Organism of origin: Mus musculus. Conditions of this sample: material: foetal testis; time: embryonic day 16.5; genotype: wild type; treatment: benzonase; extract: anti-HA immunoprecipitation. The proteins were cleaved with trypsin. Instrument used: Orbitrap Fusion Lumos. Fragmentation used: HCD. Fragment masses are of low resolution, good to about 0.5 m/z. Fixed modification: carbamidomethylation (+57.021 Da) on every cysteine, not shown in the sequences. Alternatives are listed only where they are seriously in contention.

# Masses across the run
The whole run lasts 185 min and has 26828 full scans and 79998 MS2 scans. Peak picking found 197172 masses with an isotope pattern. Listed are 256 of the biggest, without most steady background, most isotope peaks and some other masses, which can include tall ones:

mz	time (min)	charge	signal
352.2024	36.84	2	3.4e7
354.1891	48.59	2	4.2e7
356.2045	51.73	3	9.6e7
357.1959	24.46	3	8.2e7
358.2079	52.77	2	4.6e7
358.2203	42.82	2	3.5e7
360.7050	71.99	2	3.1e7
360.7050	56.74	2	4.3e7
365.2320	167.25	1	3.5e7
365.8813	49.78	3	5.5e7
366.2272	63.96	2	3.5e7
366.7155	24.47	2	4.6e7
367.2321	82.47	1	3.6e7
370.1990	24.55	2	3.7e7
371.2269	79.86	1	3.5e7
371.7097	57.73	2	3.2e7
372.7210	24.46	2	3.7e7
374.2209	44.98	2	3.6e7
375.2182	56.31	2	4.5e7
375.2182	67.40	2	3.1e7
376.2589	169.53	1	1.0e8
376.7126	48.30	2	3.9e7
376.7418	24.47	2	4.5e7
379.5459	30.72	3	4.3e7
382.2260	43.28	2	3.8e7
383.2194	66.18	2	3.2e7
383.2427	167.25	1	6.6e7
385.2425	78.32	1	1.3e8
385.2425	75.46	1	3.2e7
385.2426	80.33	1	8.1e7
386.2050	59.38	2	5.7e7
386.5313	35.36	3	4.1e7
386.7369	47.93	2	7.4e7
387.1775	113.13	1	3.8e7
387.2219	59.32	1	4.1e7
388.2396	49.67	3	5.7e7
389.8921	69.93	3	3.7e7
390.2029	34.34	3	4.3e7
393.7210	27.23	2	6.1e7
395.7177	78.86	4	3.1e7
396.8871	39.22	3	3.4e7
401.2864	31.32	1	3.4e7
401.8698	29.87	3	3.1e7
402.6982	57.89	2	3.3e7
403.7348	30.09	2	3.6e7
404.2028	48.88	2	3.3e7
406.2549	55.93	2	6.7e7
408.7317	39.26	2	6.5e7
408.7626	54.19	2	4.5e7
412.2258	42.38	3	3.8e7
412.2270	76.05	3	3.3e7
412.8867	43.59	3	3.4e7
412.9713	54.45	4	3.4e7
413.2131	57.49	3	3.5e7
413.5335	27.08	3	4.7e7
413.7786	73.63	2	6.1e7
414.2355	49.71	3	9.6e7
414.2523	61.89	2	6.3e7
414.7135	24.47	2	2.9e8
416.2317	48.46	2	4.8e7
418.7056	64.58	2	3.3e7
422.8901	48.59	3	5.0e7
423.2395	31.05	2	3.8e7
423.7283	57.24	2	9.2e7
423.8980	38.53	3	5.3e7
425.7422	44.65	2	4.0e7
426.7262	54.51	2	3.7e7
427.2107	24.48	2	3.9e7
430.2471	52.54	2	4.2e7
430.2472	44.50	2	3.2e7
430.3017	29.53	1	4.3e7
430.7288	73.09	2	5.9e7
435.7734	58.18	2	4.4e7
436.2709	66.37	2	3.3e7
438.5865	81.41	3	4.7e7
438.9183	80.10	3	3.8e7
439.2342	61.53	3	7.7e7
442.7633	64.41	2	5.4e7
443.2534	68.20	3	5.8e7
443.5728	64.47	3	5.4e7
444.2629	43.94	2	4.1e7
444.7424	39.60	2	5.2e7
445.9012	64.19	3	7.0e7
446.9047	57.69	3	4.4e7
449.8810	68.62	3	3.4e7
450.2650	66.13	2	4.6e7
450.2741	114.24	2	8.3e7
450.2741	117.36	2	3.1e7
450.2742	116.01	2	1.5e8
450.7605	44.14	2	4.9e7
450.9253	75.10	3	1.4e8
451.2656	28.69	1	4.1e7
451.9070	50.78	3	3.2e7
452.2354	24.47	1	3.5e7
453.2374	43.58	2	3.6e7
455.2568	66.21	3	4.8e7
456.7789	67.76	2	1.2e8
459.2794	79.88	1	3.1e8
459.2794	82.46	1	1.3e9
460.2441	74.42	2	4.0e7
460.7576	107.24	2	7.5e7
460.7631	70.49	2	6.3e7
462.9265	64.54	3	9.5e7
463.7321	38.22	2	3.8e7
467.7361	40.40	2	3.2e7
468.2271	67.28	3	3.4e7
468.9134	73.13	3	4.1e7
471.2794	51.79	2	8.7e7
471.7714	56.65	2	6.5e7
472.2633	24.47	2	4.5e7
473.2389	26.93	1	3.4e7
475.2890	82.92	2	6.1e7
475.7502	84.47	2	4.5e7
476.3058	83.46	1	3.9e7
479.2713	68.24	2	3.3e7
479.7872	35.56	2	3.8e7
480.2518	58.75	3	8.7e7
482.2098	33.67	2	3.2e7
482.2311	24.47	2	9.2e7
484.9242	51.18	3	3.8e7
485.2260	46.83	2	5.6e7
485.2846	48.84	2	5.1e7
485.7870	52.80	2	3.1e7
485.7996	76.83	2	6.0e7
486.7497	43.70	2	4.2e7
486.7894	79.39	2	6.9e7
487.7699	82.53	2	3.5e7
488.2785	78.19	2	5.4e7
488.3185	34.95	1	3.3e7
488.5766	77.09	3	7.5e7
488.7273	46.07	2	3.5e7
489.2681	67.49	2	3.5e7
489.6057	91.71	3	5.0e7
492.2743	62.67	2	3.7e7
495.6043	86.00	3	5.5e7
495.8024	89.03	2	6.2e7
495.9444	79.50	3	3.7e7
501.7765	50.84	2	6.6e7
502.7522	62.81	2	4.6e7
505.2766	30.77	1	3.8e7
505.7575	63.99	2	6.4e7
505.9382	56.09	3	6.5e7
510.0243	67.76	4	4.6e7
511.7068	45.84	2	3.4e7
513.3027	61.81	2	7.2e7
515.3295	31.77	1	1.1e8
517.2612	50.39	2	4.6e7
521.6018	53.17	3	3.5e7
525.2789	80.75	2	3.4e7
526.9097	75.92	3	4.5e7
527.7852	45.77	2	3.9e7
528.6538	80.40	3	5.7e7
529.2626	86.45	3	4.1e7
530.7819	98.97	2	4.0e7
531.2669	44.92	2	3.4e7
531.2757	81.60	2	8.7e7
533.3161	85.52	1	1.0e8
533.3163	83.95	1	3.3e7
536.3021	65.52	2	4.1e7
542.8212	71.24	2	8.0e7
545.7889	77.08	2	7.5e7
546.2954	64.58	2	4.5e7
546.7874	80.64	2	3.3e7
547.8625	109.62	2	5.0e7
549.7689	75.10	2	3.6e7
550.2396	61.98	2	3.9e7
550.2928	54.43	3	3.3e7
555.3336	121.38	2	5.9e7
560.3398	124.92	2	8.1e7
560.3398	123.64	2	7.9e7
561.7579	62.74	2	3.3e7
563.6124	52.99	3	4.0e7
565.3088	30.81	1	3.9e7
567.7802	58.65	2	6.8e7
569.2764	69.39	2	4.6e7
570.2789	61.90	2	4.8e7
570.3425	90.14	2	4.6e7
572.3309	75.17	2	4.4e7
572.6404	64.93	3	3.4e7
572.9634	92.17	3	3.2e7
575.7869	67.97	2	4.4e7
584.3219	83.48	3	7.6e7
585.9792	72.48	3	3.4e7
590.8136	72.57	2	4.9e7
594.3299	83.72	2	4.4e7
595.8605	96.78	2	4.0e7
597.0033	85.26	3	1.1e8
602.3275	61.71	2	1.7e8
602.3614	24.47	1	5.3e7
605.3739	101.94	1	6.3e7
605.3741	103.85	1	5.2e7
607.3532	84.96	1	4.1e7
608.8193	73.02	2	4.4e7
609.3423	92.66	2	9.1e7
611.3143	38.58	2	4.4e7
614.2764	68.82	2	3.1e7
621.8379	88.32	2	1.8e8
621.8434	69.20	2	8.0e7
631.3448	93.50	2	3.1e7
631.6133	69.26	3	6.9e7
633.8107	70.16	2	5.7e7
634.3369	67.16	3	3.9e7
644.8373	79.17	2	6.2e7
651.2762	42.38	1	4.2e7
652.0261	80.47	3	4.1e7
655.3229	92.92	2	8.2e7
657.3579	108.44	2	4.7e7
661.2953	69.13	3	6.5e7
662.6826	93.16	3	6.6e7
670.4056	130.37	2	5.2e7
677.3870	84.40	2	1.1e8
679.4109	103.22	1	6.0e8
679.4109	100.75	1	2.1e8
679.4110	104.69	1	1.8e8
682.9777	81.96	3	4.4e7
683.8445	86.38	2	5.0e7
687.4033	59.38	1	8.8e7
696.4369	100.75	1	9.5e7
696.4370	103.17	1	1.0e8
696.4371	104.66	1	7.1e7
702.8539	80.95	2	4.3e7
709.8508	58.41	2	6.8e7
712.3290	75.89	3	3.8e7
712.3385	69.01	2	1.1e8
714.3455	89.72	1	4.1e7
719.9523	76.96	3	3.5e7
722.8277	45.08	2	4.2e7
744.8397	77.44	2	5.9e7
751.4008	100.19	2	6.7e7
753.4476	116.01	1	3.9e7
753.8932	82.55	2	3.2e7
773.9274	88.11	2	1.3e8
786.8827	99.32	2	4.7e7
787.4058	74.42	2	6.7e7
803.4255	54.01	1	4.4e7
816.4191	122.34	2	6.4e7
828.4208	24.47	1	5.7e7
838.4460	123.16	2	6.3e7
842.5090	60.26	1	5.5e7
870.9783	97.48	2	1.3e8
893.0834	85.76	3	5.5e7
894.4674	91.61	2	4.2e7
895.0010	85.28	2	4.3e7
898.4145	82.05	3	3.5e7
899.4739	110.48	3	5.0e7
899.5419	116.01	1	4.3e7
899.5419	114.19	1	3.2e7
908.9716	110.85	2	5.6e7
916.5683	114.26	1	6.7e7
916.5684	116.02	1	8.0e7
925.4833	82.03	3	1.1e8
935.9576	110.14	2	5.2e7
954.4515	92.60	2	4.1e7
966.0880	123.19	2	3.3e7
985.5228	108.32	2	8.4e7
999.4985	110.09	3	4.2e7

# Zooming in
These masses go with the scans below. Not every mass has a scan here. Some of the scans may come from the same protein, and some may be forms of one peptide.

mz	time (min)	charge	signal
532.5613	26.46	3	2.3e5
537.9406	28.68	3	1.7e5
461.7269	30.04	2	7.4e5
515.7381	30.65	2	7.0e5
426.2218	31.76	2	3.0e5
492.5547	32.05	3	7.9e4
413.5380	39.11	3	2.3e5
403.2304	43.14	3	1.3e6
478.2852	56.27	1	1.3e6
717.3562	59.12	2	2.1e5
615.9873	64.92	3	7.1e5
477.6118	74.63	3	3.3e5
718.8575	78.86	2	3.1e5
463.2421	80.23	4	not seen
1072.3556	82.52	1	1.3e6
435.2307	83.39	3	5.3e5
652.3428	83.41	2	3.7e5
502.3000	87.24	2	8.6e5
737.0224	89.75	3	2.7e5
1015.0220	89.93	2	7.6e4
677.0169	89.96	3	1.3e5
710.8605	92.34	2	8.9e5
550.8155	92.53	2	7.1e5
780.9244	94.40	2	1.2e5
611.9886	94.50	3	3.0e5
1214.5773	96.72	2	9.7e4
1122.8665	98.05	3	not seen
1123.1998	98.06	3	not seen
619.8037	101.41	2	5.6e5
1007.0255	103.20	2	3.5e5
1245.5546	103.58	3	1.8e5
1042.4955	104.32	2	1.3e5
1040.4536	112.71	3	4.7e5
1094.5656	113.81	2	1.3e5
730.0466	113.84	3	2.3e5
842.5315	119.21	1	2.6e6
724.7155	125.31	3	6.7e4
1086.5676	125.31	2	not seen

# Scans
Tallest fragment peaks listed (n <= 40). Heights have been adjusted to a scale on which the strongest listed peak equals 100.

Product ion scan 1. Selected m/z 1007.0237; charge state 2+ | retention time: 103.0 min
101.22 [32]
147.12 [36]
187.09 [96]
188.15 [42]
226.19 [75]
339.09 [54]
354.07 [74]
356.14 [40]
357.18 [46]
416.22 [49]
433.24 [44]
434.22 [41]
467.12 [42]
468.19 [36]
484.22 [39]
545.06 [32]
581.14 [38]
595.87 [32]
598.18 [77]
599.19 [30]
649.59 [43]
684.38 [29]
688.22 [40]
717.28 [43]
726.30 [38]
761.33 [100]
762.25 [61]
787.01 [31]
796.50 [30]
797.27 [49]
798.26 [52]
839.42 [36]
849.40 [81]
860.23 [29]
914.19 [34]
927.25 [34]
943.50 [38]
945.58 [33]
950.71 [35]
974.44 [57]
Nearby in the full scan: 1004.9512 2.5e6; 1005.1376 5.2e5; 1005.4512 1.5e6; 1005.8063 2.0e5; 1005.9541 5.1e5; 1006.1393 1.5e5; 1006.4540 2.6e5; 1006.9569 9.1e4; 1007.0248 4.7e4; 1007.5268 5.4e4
Rank 1: LPQQMLQSLNVSEELQR
Confidence in the match: 0.99
Source protein: Cullin-7 (Cul7, Q8VE73)
Explained peaks:
b3+ 339.09
y3+ 416.22
b4+ 467.12
b5+ 598.18
b5+ isotope 599.19
y6+ 761.33
y6+ isotope 762.25
b7+ 839.42
y7+ 860.23
y8+ 974.44

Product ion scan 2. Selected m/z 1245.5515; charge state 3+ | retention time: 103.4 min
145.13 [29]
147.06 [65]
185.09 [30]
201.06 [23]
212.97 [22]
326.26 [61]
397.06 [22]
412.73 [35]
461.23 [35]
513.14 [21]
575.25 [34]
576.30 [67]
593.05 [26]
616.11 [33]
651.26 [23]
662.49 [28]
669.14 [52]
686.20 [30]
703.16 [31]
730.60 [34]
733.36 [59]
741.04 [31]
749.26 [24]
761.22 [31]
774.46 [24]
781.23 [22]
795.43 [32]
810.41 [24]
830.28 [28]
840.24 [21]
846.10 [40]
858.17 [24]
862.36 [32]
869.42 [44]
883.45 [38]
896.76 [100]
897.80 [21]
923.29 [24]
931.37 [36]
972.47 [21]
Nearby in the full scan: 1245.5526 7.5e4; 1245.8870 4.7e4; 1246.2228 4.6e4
Rank 1: QSVDGKAPLATGEDDDDEVPDLVENFDEASKNEAN selected as M+1
Confidence in the match: 0.40
Close rivals: QSVDGKAPLATGEDDDDEVPDLVEN(deam)FDEASKNEAN (confidence 0.10); Q(deam)SVDGKAPLATGEDDDDEVPDLVENFDEASKNEAN (confidence 0.05)
Source protein: Transcription factor BTF3 (Btf3, Q64152), if the peptide is right
Explained peaks for the first candidate:
y5+ 575.25
y6+ 662.49
b7+ 686.20
y7+ 733.36
b17++ 858.17
y8+ 862.36

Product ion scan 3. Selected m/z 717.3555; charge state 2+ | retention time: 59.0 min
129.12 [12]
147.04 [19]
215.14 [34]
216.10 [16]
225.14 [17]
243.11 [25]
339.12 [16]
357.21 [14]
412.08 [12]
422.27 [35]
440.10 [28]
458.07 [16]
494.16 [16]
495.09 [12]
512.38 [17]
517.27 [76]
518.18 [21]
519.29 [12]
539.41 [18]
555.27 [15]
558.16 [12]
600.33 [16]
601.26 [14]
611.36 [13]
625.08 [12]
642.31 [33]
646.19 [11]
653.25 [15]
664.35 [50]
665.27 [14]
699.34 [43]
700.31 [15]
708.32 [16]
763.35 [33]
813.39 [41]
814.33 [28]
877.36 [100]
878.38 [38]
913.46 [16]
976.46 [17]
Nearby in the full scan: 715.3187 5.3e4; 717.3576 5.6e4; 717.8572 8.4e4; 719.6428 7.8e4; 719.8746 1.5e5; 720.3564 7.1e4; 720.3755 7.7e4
Rank 1: ELNTVNVM(ox)PSASR
Confidence in the match: 0.99
Source protein: Cullin-7 (Cul7, Q8VE73) (or a close relative)
Explained peaks:
a2+ 215.14
b2-H2O+ 225.14
b2+ 243.11
b3-H2O+ 339.12
b3+ 357.21
b4-H2O+ 440.10
b4+ 458.07
y5+ 517.27
y5+ isotope 518.18
y10++ 539.41
b6-H2O+ 653.25
y6+ 664.35
y6+ isotope 665.27
precursor-H2O++ 708.32
y7+ 763.35
y8+ 877.36
y8+ isotope 878.38
y9+ 976.46

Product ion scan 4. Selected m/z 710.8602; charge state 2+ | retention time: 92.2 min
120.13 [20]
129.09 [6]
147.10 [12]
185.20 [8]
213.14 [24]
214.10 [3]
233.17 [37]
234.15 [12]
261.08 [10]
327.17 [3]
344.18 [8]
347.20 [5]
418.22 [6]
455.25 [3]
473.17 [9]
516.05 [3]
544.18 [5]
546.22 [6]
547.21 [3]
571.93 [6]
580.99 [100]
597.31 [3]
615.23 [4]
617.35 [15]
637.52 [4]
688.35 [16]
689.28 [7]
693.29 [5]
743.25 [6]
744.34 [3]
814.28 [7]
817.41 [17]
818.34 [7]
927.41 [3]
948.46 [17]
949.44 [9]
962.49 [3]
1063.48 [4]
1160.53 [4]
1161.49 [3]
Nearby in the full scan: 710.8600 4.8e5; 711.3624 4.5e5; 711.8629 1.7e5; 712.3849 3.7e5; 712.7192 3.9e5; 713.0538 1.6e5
Rank 1: FLPDMEAAQALSK
Confidence in the match: 0.99
Source protein: Cullin-7 (Cul7, Q8VE73)
Explained peaks:
y1-H2O+ 129.09
y1+ 147.10
a2+ 233.17
y2+ 234.15
b2+ 261.08
y3+ 347.20
y4+ 418.22
b4-H2O+ 455.25
b4+ 473.17
y5+ 546.22
y11++ 580.99
y6+ 617.35
y12++ 637.52
y7+ 688.35
y7+ isotope 689.28
y8+ 817.41
y8+ isotope 818.34
y9+ 948.46
y9+ isotope 949.44
y10+ 1063.48
y11+ 1160.53
y11+ isotope 1161.49

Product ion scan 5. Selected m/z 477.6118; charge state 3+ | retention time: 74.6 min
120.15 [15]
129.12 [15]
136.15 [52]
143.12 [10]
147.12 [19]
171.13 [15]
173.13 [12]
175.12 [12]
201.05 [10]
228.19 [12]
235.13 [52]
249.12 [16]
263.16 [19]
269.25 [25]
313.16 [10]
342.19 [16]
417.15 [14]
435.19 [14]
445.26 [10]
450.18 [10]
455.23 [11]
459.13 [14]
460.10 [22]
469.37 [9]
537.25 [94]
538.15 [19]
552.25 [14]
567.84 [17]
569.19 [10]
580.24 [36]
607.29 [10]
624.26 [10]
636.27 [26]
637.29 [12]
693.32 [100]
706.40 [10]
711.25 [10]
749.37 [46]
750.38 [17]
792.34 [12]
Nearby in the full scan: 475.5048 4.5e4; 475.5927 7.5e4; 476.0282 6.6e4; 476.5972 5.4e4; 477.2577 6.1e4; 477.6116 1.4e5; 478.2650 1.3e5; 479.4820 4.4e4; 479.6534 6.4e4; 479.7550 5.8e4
Rank 1: LGGINNILVPHQR
Confidence in the match: 0.99
Source protein: Protein argonaute-1 (Ago1, Q8CJG1) (or a close relative)
Explained peaks:
a2+ 143.12
b2+ 171.13
y1+ 175.12
b3+ 228.19
y4++ 269.25
a4+ 313.16
b7++ 342.19
b5+ 455.23
y4+ 537.25
y4+ isotope 538.15
b6+ 569.19
y5+ 636.27
y5+ isotope 637.29
y6+ 749.37
y6+ isotope 750.38

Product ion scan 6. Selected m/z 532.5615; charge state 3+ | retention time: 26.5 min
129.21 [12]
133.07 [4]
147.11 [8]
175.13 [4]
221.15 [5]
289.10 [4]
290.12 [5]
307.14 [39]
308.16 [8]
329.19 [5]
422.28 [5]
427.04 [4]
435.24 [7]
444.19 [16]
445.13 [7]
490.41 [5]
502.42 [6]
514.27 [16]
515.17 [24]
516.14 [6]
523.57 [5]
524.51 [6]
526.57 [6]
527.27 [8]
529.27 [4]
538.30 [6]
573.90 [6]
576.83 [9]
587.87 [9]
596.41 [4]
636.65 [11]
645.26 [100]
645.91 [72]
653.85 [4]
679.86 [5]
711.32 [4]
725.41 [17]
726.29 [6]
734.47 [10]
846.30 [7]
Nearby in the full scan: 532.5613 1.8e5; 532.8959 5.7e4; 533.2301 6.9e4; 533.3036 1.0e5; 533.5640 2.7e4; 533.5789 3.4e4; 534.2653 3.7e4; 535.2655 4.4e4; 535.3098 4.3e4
Rank 1: RGDDGDRDSTVDCK
Confidence in the match: 0.99
Source protein: Cullin-7 (Cul7, Q8VE73)
Explained peaks:
a1+ or y1-H2O+ 129.21
y1+ 147.11
y2-H2O+ 289.10
y2-NH3+ 290.12
y2+ 307.14
b3+ 329.19
y3+ 422.28
b4+ or b8++ 444.19
b10++ 538.30
y10++ 576.83
b11++ 587.87
b12-H2O++ or b12-NH3++ 636.65
b12++ 645.26
b13++ 725.41

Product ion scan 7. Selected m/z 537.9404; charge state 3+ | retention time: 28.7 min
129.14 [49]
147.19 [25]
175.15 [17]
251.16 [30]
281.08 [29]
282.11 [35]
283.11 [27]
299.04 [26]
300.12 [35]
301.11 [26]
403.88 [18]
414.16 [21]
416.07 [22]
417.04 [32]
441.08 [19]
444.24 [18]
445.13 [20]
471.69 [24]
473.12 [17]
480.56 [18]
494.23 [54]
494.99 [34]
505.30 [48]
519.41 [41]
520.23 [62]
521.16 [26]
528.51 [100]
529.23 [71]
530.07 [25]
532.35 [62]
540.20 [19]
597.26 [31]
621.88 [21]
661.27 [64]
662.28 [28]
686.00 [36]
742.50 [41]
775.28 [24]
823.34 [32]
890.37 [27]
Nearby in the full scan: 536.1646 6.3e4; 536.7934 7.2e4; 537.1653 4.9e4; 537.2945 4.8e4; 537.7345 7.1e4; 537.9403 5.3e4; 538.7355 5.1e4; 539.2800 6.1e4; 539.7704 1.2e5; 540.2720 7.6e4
Rank 1: KIQVAHEDSGREDK
Confidence in the match: 0.90
Source protein: Cullin-7 (Cul7, Q8VE73)
Explained peaks:
y1-H2O+ 129.14
y1+ 147.19
y7++ or b7++ 403.88
precursor-H2O+++ 532.35
b5+ 540.20
y11++ 621.88
y12++ 686.00
y13++ 742.50

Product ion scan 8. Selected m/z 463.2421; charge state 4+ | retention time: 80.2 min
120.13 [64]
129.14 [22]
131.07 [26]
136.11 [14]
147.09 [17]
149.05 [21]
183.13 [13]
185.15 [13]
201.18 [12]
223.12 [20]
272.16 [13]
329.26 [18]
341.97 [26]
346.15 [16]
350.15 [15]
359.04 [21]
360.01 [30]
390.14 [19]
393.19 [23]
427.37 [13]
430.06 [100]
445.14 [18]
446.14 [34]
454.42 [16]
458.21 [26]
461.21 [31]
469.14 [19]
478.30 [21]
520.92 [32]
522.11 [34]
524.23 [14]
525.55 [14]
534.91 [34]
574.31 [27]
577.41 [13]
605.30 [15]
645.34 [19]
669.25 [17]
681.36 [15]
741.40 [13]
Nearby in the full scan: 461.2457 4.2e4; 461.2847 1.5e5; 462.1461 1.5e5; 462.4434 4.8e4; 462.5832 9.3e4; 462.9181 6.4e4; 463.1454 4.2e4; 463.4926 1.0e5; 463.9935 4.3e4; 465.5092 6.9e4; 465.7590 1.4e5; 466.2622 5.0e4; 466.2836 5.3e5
Rank 1: DRPKEESLLLFEAM(ox)R
Confidence in the match: 0.99
Source protein: Glutamine--tRNA ligase (Qars1, Q8BML9)
Explained peaks:
imm(F) 120.13
b3++ 185.15
b2+ 272.16
y3+ 393.19
b8++ 478.30
y4+ 522.11
b9++ 534.91
y5+ 669.25
y12++ 741.40

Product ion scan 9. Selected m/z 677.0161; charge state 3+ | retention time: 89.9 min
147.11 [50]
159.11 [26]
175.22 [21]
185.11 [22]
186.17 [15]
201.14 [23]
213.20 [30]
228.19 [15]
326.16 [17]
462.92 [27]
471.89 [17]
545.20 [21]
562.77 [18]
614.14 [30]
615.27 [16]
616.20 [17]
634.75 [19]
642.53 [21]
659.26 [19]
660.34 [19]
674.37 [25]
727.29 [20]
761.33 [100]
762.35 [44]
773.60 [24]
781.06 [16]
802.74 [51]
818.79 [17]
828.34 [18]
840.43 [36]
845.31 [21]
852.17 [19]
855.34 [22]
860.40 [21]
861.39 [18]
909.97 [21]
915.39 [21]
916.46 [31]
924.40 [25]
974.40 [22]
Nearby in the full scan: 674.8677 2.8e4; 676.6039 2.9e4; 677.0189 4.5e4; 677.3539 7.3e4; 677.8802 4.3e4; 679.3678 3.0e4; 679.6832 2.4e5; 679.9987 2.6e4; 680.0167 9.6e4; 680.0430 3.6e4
Against scan 1, the neutral mass is about 15.99 Da heavier. Shared peaks include scan 1's y6+, y7+ and y8+. Shifted by that mass: scan 1's b5+ to 614.14, b7+ to 855.34.
Rank 1: LPQQM(ox)LQSLNVSEELQR
Confidence in the match: 0.99
Source protein: Cullin-7 (Cul7, Q8VE73)
Explained peaks:
b8++ 471.89
y4+ 545.20
b5+ 614.14
b5+ isotope 615.27
b11++ 634.75
y5+ 674.37
b6+ 727.29
y6+ 761.33
y6+ isotope 762.35
b7+ 855.34
y7+ 860.40
y15++ 909.97
b8-H2O+ 924.40
y8+ 974.40

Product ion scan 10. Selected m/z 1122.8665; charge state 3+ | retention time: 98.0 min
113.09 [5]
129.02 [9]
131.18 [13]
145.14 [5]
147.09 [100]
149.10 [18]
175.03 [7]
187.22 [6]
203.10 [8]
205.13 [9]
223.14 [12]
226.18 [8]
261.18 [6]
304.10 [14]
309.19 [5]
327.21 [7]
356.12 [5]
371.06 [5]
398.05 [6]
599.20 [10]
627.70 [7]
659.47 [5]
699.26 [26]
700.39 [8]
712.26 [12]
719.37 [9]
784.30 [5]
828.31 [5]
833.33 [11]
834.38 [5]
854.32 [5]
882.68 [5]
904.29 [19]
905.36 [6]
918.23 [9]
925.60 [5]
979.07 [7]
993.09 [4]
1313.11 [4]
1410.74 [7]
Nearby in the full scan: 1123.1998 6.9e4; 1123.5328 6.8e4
Rank 1: ARPCTIPENEEIPQTALNSVLEANGNEDER
Confidence in the match: 0.90
Source protein: LIM and senescent cell antigen-like-containing domain protein (Lims1, Q9D7B2)
Explained peaks:
y1+ 175.03
y2+ 304.10
b6+ 699.26
b6+ isotope 700.39
y6+ 719.37
y7+ 833.33
y7+ isotope 834.38
y8+ 904.29
y8+ isotope 905.36
b8+ 925.60
y18++ 979.07

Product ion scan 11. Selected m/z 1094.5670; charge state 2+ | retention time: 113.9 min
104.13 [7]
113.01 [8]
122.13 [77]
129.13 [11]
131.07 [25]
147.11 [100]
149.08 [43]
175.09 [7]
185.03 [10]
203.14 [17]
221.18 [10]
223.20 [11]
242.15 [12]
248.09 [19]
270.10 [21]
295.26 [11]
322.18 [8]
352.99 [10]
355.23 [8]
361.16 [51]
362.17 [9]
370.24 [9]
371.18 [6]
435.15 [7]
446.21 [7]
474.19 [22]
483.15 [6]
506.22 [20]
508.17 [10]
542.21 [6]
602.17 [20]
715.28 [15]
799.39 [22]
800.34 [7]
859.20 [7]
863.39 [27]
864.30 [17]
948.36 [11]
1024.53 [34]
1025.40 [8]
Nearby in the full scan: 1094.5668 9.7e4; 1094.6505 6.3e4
Rank 1: SCLLQLQEQPQPFLALM(ox)R
Confidence in the match: 0.99
Source protein: Cullin-7 (Cul7, Q8VE73)
Explained peaks:
y1+ 175.09
b2+ 248.09
y2+ 322.18
b3+ 361.16
b3+ isotope 362.17
y3+ 435.15
a4+ 446.21
b4+ 474.19
y4+ 506.22
b5+ 602.17
b6+ 715.28
y7+ 863.39
y7+ isotope 864.30

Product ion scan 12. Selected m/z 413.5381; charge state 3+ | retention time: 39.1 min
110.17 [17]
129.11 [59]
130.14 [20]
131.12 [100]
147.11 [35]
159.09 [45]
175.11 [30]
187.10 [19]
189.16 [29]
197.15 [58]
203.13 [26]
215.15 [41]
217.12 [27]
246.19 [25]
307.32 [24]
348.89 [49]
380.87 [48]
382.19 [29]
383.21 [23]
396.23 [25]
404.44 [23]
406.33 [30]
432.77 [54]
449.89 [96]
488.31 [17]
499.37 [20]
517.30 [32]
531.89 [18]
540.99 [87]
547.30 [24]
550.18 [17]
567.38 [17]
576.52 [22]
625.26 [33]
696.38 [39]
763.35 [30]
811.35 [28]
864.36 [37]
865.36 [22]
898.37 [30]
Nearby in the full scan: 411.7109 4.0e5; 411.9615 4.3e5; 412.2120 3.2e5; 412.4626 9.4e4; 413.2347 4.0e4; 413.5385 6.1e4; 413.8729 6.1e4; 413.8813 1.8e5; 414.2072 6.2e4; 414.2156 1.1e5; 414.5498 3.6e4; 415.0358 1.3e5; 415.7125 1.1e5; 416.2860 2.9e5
Rank 1: FNMGLLMGEAR
Confidence in the match: 0.60
Source protein: Glutamine--tRNA ligase (Qars1, Q8BML9), if the peptide is right
Explained peaks:
y1+ 175.11
y2+ 246.19
b7++ 404.44
b8++ 432.77
b9-H2O++ 488.31
b8+ 864.36
b8+ isotope 865.36

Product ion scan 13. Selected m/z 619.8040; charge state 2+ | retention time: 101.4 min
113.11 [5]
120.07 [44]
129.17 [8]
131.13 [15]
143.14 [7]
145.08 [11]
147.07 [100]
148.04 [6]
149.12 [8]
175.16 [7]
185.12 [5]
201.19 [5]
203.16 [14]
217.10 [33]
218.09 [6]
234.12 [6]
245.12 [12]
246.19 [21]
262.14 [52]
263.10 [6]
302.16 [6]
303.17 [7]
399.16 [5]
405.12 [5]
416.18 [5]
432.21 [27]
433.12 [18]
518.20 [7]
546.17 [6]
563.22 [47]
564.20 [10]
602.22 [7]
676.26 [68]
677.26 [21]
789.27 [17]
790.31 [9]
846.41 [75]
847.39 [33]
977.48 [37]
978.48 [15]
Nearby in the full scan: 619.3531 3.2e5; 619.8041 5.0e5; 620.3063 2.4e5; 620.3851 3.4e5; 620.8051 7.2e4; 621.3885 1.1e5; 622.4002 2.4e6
Rank 1: FNMGLLMGEAR
Confidence in the match: 0.99
Source protein: Glutamine--tRNA ligase (Qars1, Q8BML9)
Explained peaks:
y1+ 175.16
a2+ 234.12
b2-NH3+ 245.12
y2+ 246.19
b2+ 262.14
y4+ 432.21
y5+ 563.22
y5+ isotope 564.20
y6+ 676.26
y6+ isotope 677.26
y7+ or b7-H2O+ 789.27
y8+ 846.41
y8+ isotope 847.39
y9+ 977.48
y9+ isotope 978.48

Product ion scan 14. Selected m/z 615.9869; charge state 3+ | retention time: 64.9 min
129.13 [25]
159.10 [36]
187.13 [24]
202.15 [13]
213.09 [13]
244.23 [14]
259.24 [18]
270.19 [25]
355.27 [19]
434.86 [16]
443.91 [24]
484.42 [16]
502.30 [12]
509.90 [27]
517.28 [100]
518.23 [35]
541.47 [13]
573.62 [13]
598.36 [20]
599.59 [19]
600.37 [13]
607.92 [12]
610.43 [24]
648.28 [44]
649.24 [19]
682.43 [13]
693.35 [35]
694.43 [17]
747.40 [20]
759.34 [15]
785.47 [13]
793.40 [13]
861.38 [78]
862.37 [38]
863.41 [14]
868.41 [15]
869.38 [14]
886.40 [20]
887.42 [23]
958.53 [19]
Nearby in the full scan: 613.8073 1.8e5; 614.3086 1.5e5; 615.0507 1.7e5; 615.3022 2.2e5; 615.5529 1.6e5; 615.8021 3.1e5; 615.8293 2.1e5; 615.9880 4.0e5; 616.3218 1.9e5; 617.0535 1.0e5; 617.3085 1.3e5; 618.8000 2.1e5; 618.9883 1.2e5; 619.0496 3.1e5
Rank 1: SVNKELNTVNVMPSASR
Confidence in the match: 0.99
Source protein: Cullin-7 (Cul7, Q8VE73)
Explained peaks:
a2+ 159.10
b2+ 187.13
y5++ 259.24
b8-H2O++ 434.86
b8++ 443.91
b9-H2O++ 484.42
y5+ 517.28
y5+ isotope 518.23
b10-H2O++ 541.47
y6+ 648.28
y6+ isotope 649.24
y7+ 747.40
b7+ 785.47
b15++ 793.40
y8+ 861.38
y8+ isotope 862.37
b8-H2O+ 868.41
b8+ 886.40

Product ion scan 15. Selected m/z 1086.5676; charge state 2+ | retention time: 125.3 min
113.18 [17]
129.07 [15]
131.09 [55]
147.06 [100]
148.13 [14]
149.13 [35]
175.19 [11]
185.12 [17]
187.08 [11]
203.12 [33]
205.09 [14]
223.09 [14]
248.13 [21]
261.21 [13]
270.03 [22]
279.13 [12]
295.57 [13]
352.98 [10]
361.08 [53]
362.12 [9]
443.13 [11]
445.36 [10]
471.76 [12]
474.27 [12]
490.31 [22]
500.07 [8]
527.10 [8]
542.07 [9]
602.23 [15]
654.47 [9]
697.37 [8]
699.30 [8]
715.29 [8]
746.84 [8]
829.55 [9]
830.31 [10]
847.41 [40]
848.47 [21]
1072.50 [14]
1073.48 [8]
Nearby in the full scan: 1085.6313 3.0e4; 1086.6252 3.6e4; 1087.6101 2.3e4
Compared with scan 11, this peptide measures about 16.00 Da lighter. Recurring here: that scan's b2+, b3+, b4+, b5+, b6+ and y1+. Moved by the same mass: scan 11's y4+ to 490.31, y7+ to 847.41.
Rank 1: SCLLQLQEQPQPFLALMR
Confidence in the match: 0.99
Source protein: Cullin-7 (Cul7, Q8VE73)
Explained peaks:
y1+ 175.19
b2+ 248.13
b3+ 361.08
b3+ isotope 362.12
b4+ 474.27
y4+ 490.31
b5+ 602.23
b6-H2O+ 697.37
b6+ 715.29
y7-H2O+ 829.55
y7+ 847.41
y7+ isotope 848.47
y9+ 1072.50
y9+ isotope 1073.48

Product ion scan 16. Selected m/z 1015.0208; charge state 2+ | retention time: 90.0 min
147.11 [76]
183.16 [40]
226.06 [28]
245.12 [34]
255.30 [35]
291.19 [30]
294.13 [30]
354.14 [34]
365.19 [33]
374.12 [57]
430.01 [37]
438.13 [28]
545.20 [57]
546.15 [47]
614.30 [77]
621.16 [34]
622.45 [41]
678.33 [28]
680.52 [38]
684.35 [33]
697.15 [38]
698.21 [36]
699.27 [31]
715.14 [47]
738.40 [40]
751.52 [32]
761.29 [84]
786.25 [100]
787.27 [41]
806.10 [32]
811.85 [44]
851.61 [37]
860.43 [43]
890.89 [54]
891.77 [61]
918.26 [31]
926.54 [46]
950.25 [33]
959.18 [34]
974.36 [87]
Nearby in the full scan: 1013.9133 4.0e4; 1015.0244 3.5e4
Same neutral mass as scan 9, at another charge and at about the same time. The peaks in common include scan 9's b5+, y4+, y6+, y7+ and y8+.
Rank 1: LPQQM(ox)LQSLNVSEELQR
Confidence in the match: 0.90
Source protein: Cullin-7 (Cul7, Q8VE73)
Explained peaks:
a2+ 183.16
y4+ 545.20
b5+ 614.30
y6+ 761.29
y7+ 860.43
y8+ 974.36

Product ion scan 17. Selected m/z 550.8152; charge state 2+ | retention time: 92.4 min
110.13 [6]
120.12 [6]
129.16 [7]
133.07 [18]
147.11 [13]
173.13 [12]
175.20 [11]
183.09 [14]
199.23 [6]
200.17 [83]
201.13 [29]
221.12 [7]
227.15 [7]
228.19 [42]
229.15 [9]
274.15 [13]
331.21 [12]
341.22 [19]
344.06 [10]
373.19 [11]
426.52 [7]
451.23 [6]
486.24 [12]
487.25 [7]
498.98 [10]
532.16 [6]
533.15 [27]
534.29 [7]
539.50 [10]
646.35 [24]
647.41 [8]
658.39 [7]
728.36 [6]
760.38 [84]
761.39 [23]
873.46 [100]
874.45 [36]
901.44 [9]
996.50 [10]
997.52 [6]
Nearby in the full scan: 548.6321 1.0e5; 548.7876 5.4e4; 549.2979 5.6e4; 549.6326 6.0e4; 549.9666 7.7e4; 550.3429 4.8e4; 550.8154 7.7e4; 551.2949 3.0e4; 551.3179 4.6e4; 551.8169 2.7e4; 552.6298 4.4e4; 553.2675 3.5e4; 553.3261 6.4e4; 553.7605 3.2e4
Rank 1: NLLNCLVVR
Confidence in the match: 0.99
Source protein: Cullin-7 (Cul7, Q8VE73)
Explained peaks:
y1+ 175.20
a2+ 200.17
b2+ 228.19
y2+ 274.15
b3+ 341.22
y3+ 373.19
y4+ 486.24
y5+ 646.35
y5+ isotope 647.41
b6+ 728.36
y6+ 760.38
y6+ isotope 761.39
y7+ 873.46
y7+ isotope 874.45

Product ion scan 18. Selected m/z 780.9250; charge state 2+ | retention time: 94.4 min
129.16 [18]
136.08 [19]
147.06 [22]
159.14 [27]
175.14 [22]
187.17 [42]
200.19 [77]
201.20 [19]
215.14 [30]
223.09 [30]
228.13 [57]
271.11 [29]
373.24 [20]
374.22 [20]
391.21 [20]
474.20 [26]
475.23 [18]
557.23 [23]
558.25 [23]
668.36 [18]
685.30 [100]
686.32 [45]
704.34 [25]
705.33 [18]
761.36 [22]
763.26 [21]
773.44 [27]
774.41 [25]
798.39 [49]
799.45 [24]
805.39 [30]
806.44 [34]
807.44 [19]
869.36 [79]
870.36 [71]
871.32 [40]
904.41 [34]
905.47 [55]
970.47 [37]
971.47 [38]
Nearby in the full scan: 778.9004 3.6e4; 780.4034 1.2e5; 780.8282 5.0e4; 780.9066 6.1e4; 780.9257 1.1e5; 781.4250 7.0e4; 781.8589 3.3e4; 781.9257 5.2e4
Rank 1: NIYTVTALPIGNER
Confidence in the match: 0.95
Source protein: Protein argonaute-1 (Ago1, Q8CJG1)
Explained peaks:
imm(Y) 136.08
y1+ 175.14
a2+ 200.19
b2+ 228.13
b3-H2O+ 373.24
b3-NH3+ 374.22
b3+ 391.21
b4-H2O+ 474.20
y6-NH3+ 668.36
y6+ 685.30
y6+ isotope 686.32
b7+ 763.26
y7+ 798.39
y7+ isotope 799.45
y8+ 869.36
y9+ 970.47

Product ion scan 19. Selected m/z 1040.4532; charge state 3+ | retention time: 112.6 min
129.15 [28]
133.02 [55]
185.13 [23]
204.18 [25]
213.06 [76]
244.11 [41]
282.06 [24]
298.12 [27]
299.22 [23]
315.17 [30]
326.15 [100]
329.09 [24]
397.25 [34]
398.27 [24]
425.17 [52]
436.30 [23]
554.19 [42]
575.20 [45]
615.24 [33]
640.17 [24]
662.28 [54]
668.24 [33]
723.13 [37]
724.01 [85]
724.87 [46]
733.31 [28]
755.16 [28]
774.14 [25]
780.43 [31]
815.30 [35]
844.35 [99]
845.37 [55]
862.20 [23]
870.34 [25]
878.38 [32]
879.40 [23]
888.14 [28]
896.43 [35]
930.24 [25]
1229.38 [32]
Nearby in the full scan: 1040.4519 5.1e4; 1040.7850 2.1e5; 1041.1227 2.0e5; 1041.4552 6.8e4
Rank 1: APLATGEDDDDEVPDLVENFDEASKNEAN
Confidence in the match: 0.90
Source protein: Transcription factor BTF3 (Btf3, Q64152)
Explained peaks:
y1+ 133.02
y2+ 204.18
b3+ 282.06
b5-H2O+ 436.30
y5+ 575.20
b7+ 640.17
y6+ 662.28
y7+ 733.31
y8-H2O+ 844.35
y8-H2O+ isotope 845.37
y8+ 862.20
b9+ 870.34
y16++ 896.43
b12+ or b23++ 1229.38

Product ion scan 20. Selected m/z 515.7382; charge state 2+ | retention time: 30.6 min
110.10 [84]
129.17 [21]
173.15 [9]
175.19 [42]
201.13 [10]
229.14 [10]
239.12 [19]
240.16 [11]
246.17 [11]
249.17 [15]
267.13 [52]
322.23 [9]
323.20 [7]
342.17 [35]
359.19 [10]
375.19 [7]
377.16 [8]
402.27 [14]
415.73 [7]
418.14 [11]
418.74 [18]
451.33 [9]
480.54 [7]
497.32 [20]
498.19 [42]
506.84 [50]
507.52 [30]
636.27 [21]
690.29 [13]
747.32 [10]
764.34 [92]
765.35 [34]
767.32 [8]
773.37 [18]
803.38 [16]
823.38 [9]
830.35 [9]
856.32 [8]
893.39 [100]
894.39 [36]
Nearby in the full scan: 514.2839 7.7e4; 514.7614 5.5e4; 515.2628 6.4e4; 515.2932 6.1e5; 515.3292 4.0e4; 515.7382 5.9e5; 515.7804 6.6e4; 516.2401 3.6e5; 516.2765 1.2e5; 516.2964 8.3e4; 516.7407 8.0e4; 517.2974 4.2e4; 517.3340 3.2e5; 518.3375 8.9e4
Rank 1: HEQNFAER
Confidence in the match: 0.99
Source protein: Cullin-7 (Cul7, Q8VE73)
Explained peaks:
y1+ 175.19
a2+ 239.12
b2-H2O+ 249.17
b2+ 267.13
y3+ 375.19
b3-H2O+ 377.16
precursor-H2O++ 506.84
y5+ 636.27
y6-NH3+ 747.32
y6+ 764.34
y6+ isotope 765.35
b7+ 856.32
y7+ 893.39
y7+ isotope 894.39

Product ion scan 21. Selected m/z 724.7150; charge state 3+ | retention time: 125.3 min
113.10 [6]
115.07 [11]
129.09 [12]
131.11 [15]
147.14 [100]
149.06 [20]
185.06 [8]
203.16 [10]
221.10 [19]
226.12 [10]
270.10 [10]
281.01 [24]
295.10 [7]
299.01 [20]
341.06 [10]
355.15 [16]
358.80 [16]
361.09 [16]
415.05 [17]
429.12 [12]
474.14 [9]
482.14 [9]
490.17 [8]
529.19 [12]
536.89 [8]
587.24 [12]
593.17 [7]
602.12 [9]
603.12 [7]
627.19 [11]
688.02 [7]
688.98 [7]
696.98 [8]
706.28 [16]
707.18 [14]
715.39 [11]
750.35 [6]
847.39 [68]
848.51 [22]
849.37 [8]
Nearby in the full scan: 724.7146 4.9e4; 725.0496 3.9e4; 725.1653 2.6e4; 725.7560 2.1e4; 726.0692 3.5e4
The same neutral mass as scan 15, in a different charge state and at about the same time. The peaks in common include scan 15's b3+, b4+, b5+, b6+, y4+ and y7+.
Rank 1: SCLLQLQEQPQPFLALMR
Confidence in the match: 0.99
Source protein: Cullin-7 (Cul7, Q8VE73)
Explained peaks:
b3+ 361.09
b4+ 474.14
y4+ 490.17
y9++ 536.89
b5+ 602.12
b6+ 715.39
y6+ 750.35
y7+ 847.39
y7+ isotope 848.51

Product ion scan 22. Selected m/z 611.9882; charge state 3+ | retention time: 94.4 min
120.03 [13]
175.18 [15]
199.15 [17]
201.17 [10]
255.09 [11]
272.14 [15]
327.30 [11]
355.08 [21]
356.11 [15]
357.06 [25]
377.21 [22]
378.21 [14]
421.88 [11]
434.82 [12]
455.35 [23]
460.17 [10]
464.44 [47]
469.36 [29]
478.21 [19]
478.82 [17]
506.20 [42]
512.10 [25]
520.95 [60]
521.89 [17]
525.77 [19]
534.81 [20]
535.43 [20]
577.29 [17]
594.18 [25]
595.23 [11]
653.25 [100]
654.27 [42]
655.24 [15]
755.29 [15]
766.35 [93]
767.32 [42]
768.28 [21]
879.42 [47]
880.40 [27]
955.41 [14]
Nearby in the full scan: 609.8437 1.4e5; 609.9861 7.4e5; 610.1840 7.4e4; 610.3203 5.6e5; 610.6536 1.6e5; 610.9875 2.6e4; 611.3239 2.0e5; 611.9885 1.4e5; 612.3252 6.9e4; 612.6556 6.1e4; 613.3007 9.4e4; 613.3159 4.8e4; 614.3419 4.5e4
Relative to scan 8, the neutral mass is about 16.00 Da lighter. Shared peaks include scan 8's b2+, b8++ and b9++. Moved by the same mass: scan 8's y3+ to 377.21, y4+ to 506.20, y5+ to 653.25.
Rank 1: DRPKEESLLLFEAMR
Confidence in the match: 0.99
Source protein: Glutamine--tRNA ligase (Qars1, Q8BML9)
Explained peaks:
imm(F) 120.03
y1+ 175.18
b2-NH3+ 255.09
b2+ 272.14
y5++ 327.30
b9+++ 357.06
y3+ 377.21
b7++ 421.88
b8-H2O++ 469.36
b8++ 478.21
y4+ 506.20
b9-H2O++ 525.77
b9++ 534.81
y5+ 653.25
y5+ isotope 654.27
b6+ 755.29
y6+ 766.35
y6+ isotope 767.32
y7+ 879.42
y7+ isotope 880.40
b8+ 955.41

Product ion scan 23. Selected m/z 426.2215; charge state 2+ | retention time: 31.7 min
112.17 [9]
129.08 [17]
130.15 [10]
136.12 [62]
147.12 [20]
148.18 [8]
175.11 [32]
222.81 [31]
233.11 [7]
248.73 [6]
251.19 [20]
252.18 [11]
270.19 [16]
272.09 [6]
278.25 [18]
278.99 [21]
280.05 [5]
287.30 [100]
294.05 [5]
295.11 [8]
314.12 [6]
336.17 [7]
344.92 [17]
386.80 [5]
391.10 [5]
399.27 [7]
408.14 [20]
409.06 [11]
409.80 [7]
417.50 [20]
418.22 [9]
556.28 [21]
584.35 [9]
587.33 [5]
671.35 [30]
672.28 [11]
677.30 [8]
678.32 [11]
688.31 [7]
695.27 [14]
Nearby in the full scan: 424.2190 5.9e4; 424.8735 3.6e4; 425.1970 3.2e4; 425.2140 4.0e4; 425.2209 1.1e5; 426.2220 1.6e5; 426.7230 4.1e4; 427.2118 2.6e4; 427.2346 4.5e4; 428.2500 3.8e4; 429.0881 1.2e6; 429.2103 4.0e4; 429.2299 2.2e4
Rank 1: unknown

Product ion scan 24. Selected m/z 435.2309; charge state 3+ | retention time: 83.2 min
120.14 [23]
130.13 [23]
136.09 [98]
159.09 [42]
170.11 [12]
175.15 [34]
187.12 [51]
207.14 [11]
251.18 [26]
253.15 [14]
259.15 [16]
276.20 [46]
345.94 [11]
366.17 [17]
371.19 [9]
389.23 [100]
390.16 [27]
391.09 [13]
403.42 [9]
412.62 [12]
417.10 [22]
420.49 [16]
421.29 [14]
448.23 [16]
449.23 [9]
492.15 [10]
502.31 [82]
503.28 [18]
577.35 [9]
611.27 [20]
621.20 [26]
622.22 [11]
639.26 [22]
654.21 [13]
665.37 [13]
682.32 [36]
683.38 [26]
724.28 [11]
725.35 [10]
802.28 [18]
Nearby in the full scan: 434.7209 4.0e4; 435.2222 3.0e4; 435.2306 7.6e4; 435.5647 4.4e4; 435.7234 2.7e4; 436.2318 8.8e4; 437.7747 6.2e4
Rank 1: IHDWSYLITR
Confidence in the match: 0.99
Source protein: Cullin-7 (Cul7, Q8VE73)
Explained peaks:
imm(Y) 136.09
imm(W) 159.09
y1+ 175.15
b2+ 251.18
y2-NH3+ 259.15
y2+ 276.20
b3+ 366.17
y3-H2O+ 371.19
y3+ 389.23
y3+ isotope 390.16
y4+ 502.31
y4+ isotope 503.28
b5+ 639.26
y5+ 665.37
b6+ 802.28

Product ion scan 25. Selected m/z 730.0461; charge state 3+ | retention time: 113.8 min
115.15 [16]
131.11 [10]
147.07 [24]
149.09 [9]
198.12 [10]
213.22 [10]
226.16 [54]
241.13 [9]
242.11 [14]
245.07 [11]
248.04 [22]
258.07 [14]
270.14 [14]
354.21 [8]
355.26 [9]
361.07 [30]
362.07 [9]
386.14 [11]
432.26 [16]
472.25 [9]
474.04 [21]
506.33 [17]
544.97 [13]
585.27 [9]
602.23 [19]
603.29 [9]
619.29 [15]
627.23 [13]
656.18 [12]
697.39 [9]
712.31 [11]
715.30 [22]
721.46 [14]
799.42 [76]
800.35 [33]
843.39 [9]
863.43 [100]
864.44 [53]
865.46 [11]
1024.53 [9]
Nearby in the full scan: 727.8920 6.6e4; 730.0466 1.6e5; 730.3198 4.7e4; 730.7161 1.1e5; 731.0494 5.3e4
The same neutral mass as scan 11, at another charge and at about the same time. Shared peaks include scan 11's b2+, b3+, b4+, b5+, b6+, y4+ and y7+.
Rank 1: SCLLQLQEQPQPFLALM(ox)R
Confidence in the match: 0.99
Source protein: Cullin-7 (Cul7, Q8VE73)
Explained peaks:
b2+ 248.04
b3+ 361.07
b3+ isotope 362.07
y7++ 432.26
b4+ 474.04
y4+ 506.33
y9++ 544.97
b5+ 602.23
b5+ isotope 603.29
y5+ 619.29
b6-H2O+ 697.39
b12++ 712.31
b6+ 715.30
b7+ 843.39
y7+ 863.43
y7+ isotope 864.44

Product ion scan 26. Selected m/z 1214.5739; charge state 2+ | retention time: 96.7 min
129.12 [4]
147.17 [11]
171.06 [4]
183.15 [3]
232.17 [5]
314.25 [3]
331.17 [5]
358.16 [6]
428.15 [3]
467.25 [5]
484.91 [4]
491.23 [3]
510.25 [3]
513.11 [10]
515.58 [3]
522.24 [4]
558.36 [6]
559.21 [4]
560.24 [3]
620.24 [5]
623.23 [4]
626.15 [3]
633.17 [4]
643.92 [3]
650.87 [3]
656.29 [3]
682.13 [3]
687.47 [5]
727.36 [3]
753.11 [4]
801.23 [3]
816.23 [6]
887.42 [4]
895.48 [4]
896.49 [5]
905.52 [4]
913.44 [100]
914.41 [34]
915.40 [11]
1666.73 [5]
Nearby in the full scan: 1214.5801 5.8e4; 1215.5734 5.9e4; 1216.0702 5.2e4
Rank 1: LNGDAGDQGAQNNFIPEELNVGR
Confidence in the match: 0.90
Source protein: Cullin-7 (Cul7, Q8VE73)
Explained peaks:
y2+ 232.17
y3-NH3+ 314.25
y3+ 331.17
y4-NH3+ 428.15
b6-H2O+ 510.25
y5+ 558.36
b7-NH3+ 626.15
y6+ 687.47
y8-H2O+ 895.48
y8-NH3+ 896.49
y8+ 913.44
y8+ isotope 914.41

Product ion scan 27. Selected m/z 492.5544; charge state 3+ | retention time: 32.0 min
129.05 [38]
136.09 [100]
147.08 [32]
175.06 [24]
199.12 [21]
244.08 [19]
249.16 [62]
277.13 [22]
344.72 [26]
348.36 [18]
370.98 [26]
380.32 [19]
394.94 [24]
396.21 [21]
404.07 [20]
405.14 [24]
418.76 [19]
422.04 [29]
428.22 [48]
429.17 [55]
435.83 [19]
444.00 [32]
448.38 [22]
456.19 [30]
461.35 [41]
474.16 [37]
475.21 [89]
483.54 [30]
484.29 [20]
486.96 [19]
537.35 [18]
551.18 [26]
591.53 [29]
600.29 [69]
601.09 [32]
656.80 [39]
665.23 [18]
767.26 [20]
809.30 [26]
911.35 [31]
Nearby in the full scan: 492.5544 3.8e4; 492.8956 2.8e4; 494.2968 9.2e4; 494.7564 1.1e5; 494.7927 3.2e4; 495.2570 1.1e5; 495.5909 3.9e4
Rank 1: YLCQGSSEEM(ox)KK
Confidence in the match: 0.99
Source protein: Cullin-7 (Cul7, Q8VE73)
Explained peaks:
y1-H2O+ 129.05
imm(Y) 136.09
y1+ 147.08
a2+ 249.16
b2+ 277.13
y3-H2O+ 404.07
y3-NH3+ 405.14
y7-H2O++ 418.76
y3+ 422.04
y8++ 456.19
y4+ 551.18
y10++ 600.29
y11++ 656.80
b11++ 665.23
y6+ 767.26
y8+ 911.35

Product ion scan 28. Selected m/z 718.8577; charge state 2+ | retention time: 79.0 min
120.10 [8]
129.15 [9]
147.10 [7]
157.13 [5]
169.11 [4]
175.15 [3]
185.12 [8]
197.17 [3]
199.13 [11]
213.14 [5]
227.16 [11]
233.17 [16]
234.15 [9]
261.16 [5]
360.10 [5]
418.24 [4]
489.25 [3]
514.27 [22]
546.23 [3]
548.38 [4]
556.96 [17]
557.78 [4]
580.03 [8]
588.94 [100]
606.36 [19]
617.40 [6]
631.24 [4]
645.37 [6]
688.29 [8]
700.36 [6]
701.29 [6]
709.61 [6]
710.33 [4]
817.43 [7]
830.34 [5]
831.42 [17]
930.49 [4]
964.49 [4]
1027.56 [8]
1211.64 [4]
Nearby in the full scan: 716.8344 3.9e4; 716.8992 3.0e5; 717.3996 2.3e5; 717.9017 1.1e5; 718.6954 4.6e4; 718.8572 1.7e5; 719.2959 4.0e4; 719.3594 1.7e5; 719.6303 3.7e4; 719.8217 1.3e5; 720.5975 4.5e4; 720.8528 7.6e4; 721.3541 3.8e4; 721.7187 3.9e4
Relative to scan 4, the neutral mass is about 16.00 Da heavier. The peaks in common include that scan's b2+, y1+, y2+, y4+, y5+, y6+, y7+ and y8+. Moved by the same mass, divided by the ion's charge: that scan's y9+ to 964.49, y11++ to 588.94, y12++ to 645.37.
Rank 1: FLPDM(ox)EAAQALSK
Confidence in the match: 0.99
Source protein: Cullin-7 (Cul7, Q8VE73)
Explained peaks:
y1-H2O+ 129.15
y1+ 147.10
a2+ 233.17
y2+ 234.15
b2+ 261.16
y4+ 418.24
y5+ 546.23
y11++ 588.94
y6+ 617.40
y12++ 645.37
y7+ 688.29
y8+ 817.43
y9+ 964.49

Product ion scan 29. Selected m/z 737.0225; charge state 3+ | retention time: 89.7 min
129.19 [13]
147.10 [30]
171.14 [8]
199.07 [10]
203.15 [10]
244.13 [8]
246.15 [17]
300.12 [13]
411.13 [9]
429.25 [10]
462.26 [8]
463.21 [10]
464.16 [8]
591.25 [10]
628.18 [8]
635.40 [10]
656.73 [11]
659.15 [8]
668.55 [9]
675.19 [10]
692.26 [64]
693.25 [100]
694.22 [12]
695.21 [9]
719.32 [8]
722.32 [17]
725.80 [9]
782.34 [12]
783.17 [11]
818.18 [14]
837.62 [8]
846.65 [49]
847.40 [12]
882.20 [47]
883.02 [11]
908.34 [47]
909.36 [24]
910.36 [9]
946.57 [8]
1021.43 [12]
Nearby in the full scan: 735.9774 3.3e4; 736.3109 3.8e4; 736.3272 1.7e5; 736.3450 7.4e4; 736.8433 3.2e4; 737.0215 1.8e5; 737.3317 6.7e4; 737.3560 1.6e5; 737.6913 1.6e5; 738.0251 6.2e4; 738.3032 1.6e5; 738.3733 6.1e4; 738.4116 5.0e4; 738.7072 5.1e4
Rank 1: ESTEAGALDKSVLGEMETDVK
Confidence in the match: 0.99
Source protein: Cullin-7 (Cul7, Q8VE73)
Explained peaks:
y1+ 147.10
b2-H2O+ 199.07
y2+ 246.15
b3-H2O+ 300.12
y4+ 462.26
y5+ 591.25
b7-H2O+ 628.18
y12++ 668.55
y6+ 722.32
y13++ 725.80
y14++ 782.34
y15++ 818.18
y16-H2O++ 837.62
y16++ 846.65
y17++ 882.20
y8+ 908.34
y8+ isotope 909.36
y18++ 946.57
y9+ 1021.43

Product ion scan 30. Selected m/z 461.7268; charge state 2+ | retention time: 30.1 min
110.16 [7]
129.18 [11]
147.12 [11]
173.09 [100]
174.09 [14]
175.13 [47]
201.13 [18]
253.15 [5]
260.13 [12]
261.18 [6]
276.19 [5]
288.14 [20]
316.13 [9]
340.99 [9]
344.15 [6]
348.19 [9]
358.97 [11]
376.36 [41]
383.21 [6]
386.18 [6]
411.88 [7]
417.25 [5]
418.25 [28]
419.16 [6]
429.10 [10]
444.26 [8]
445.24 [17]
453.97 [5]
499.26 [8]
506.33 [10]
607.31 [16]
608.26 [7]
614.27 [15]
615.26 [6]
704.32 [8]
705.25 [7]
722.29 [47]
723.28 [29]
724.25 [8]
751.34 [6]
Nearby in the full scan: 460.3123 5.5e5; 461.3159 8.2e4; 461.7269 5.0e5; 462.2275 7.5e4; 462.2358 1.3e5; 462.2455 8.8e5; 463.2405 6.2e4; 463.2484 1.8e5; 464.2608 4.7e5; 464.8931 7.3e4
Rank 1: SLDTSASNK
Confidence in the match: 0.99
Source protein: Cullin-7 (Cul7, Q8VE73)
Explained peaks:
y1-H2O+ 129.18
y1+ 147.12
a2+ 173.09
b2+ 201.13
y2+ 261.18
a3+ 288.14
b3+ 316.13
y3+ 348.19
b4+ 417.25
y8++ 418.25
y5+ 506.33
y6+ 607.31
y6+ isotope 608.26
y7-H2O+ 704.32
y7+ 722.29

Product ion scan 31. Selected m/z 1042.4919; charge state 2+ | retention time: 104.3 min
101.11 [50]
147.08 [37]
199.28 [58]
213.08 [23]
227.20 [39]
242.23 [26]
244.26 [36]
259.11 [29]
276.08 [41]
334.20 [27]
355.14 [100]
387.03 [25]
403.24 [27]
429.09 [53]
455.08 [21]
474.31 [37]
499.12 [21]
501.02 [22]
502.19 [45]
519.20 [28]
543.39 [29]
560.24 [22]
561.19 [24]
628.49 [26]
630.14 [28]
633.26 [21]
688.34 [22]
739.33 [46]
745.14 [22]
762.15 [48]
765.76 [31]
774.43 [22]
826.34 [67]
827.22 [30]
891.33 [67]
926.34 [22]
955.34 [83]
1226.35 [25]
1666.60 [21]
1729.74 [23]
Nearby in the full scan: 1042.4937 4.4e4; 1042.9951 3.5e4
Rank 1: LLQFQDLTGIESM(ox)EQCR
Confidence in the match: 0.99
Source protein: FAS-associated factor 2 (Faf2, Q3TDN2)
Explained peaks:
a2+ 199.28
b2+ 227.20
b3+ 355.14
a4+ 474.31
b4+ 502.19
b5+ 630.14
y5+ 739.33
b6+ 745.14
y6+ 826.34
y6+ isotope 827.22
y7+ 955.34
y10+ 1226.35
y14+ 1729.74

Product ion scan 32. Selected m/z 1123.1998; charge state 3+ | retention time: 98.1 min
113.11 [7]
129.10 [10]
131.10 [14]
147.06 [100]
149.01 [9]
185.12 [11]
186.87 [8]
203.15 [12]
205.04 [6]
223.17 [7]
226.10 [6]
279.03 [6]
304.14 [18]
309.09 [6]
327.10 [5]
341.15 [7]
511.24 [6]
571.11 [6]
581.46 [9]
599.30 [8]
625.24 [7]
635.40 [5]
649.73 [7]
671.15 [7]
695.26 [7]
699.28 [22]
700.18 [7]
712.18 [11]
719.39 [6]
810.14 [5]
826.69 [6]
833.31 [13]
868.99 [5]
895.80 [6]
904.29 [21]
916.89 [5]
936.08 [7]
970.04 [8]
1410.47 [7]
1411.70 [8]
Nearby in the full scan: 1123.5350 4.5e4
Rank 1: ARPCTIPENEEIPQTALNSVLEANGNEDER selected as M+1
Confidence in the match: 0.85
Source protein: LIM and senescent cell antigen-like-containing domain protein (Lims1, Q9D7B2)
Explained peaks:
y2+ 304.14
b11++ 649.73
b6+ 699.28
b6+ isotope 700.18
y6+ 719.39
y7+ 833.31
b15++ 868.99
y8+ 904.29
y18-H2O++ 970.04

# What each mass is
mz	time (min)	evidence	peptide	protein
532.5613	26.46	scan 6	RGDDGDRDSTVDCK	Cul7
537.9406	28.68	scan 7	KIQVAHEDSGREDK	Cul7
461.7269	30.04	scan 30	SLDTSASNK	Cul7
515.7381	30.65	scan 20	HEQNFAER	Cul7
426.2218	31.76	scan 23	unknown	-
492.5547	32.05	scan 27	YLCQGSSEEM(ox)KK	Cul7
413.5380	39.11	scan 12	FNMGLLMGEAR (uncertain)	Qars1, if the peptide is right
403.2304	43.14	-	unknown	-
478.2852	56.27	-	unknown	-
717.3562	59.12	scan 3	ELNTVNVM(ox)PSASR	Cul7 (or a close relative)
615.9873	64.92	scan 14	SVNKELNTVNVMPSASR	Cul7
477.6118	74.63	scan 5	LGGINNILVPHQR	Ago1 (or a close relative)
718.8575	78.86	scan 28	FLPDM(ox)EAAQALSK	Cul7
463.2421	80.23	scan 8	DRPKEESLLLFEAM(ox)R	Qars1
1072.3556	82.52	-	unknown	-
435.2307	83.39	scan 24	IHDWSYLITR	Cul7
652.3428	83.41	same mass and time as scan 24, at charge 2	IHDWSYLITR	Cul7
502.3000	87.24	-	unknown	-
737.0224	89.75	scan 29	ESTEAGALDKSVLGEMETDVK	Cul7
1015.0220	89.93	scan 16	LPQQM(ox)LQSLNVSEELQR	Cul7
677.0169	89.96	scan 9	LPQQM(ox)LQSLNVSEELQR	Cul7
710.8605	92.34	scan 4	FLPDMEAAQALSK	Cul7
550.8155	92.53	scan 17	NLLNCLVVR	Cul7
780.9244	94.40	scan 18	NIYTVTALPIGNER	Ago1
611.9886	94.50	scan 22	DRPKEESLLLFEAMR	Qars1
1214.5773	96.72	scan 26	LNGDAGDQGAQNNFIPEELNVGR	Cul7
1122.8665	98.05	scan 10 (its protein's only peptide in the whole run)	ARPCTIPENEEIPQTALNSVLEANGNEDER	Lims1 (rests on one peptide)
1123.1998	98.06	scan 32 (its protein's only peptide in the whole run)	ARPCTIPENEEIPQTALNSVLEANGNEDER selected as M+1	Lims1 (rests on one peptide)
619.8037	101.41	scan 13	FNMGLLMGEAR	Qars1
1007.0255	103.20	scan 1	LPQQMLQSLNVSEELQR	Cul7
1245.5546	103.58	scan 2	QSVDGKAPLATGEDDDDEVPDLVENFDEASKNEAN selected as M+1 (only a guess)	Btf3, if the peptide is right
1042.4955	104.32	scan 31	LLQFQDLTGIESM(ox)EQCR	Faf2
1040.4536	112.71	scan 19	APLATGEDDDDEVPDLVENFDEASKNEAN	Btf3
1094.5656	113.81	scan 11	SCLLQLQEQPQPFLALM(ox)R	Cul7
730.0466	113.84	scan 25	SCLLQLQEQPQPFLALM(ox)R	Cul7
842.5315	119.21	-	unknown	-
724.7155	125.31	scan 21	SCLLQLQEQPQPFLALMR	Cul7
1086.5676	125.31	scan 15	SCLLQLQEQPQPFLALMR	Cul7

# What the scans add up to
- Scans 1, 3, 4, 6, 7, 9, 11, 14, 15, 16, 17, 20, 21, 24, 25, 26, 27, 28, 29 and 30: 14 peptides of Cullin-7 (Cul7, Q8VE73). These scans cover residues 47-60, 93-113, 265-287, 633-659, 805-816, 894-910, 999-1019, 1103-1112, 1279-1295, 1318-1331 and 1556-1564 of its 1689 residues. 1 of the peptides could also come from a close relative.
- Scans 5 and 18: 2 peptides of Protein argonaute-1 (Ago1, Q8CJG1). These scans cover residues 97-110 and 569-581 of its 857 residues. 1 of the peptides could also come from a close relative.
- Scans 8, 13 and 22: 2 peptides of Glutamine--tRNA ligase (Qars1, Q8BML9). These scans cover residues 144-154 and 377-391 of its 775 residues. Scan 12 may belong here too.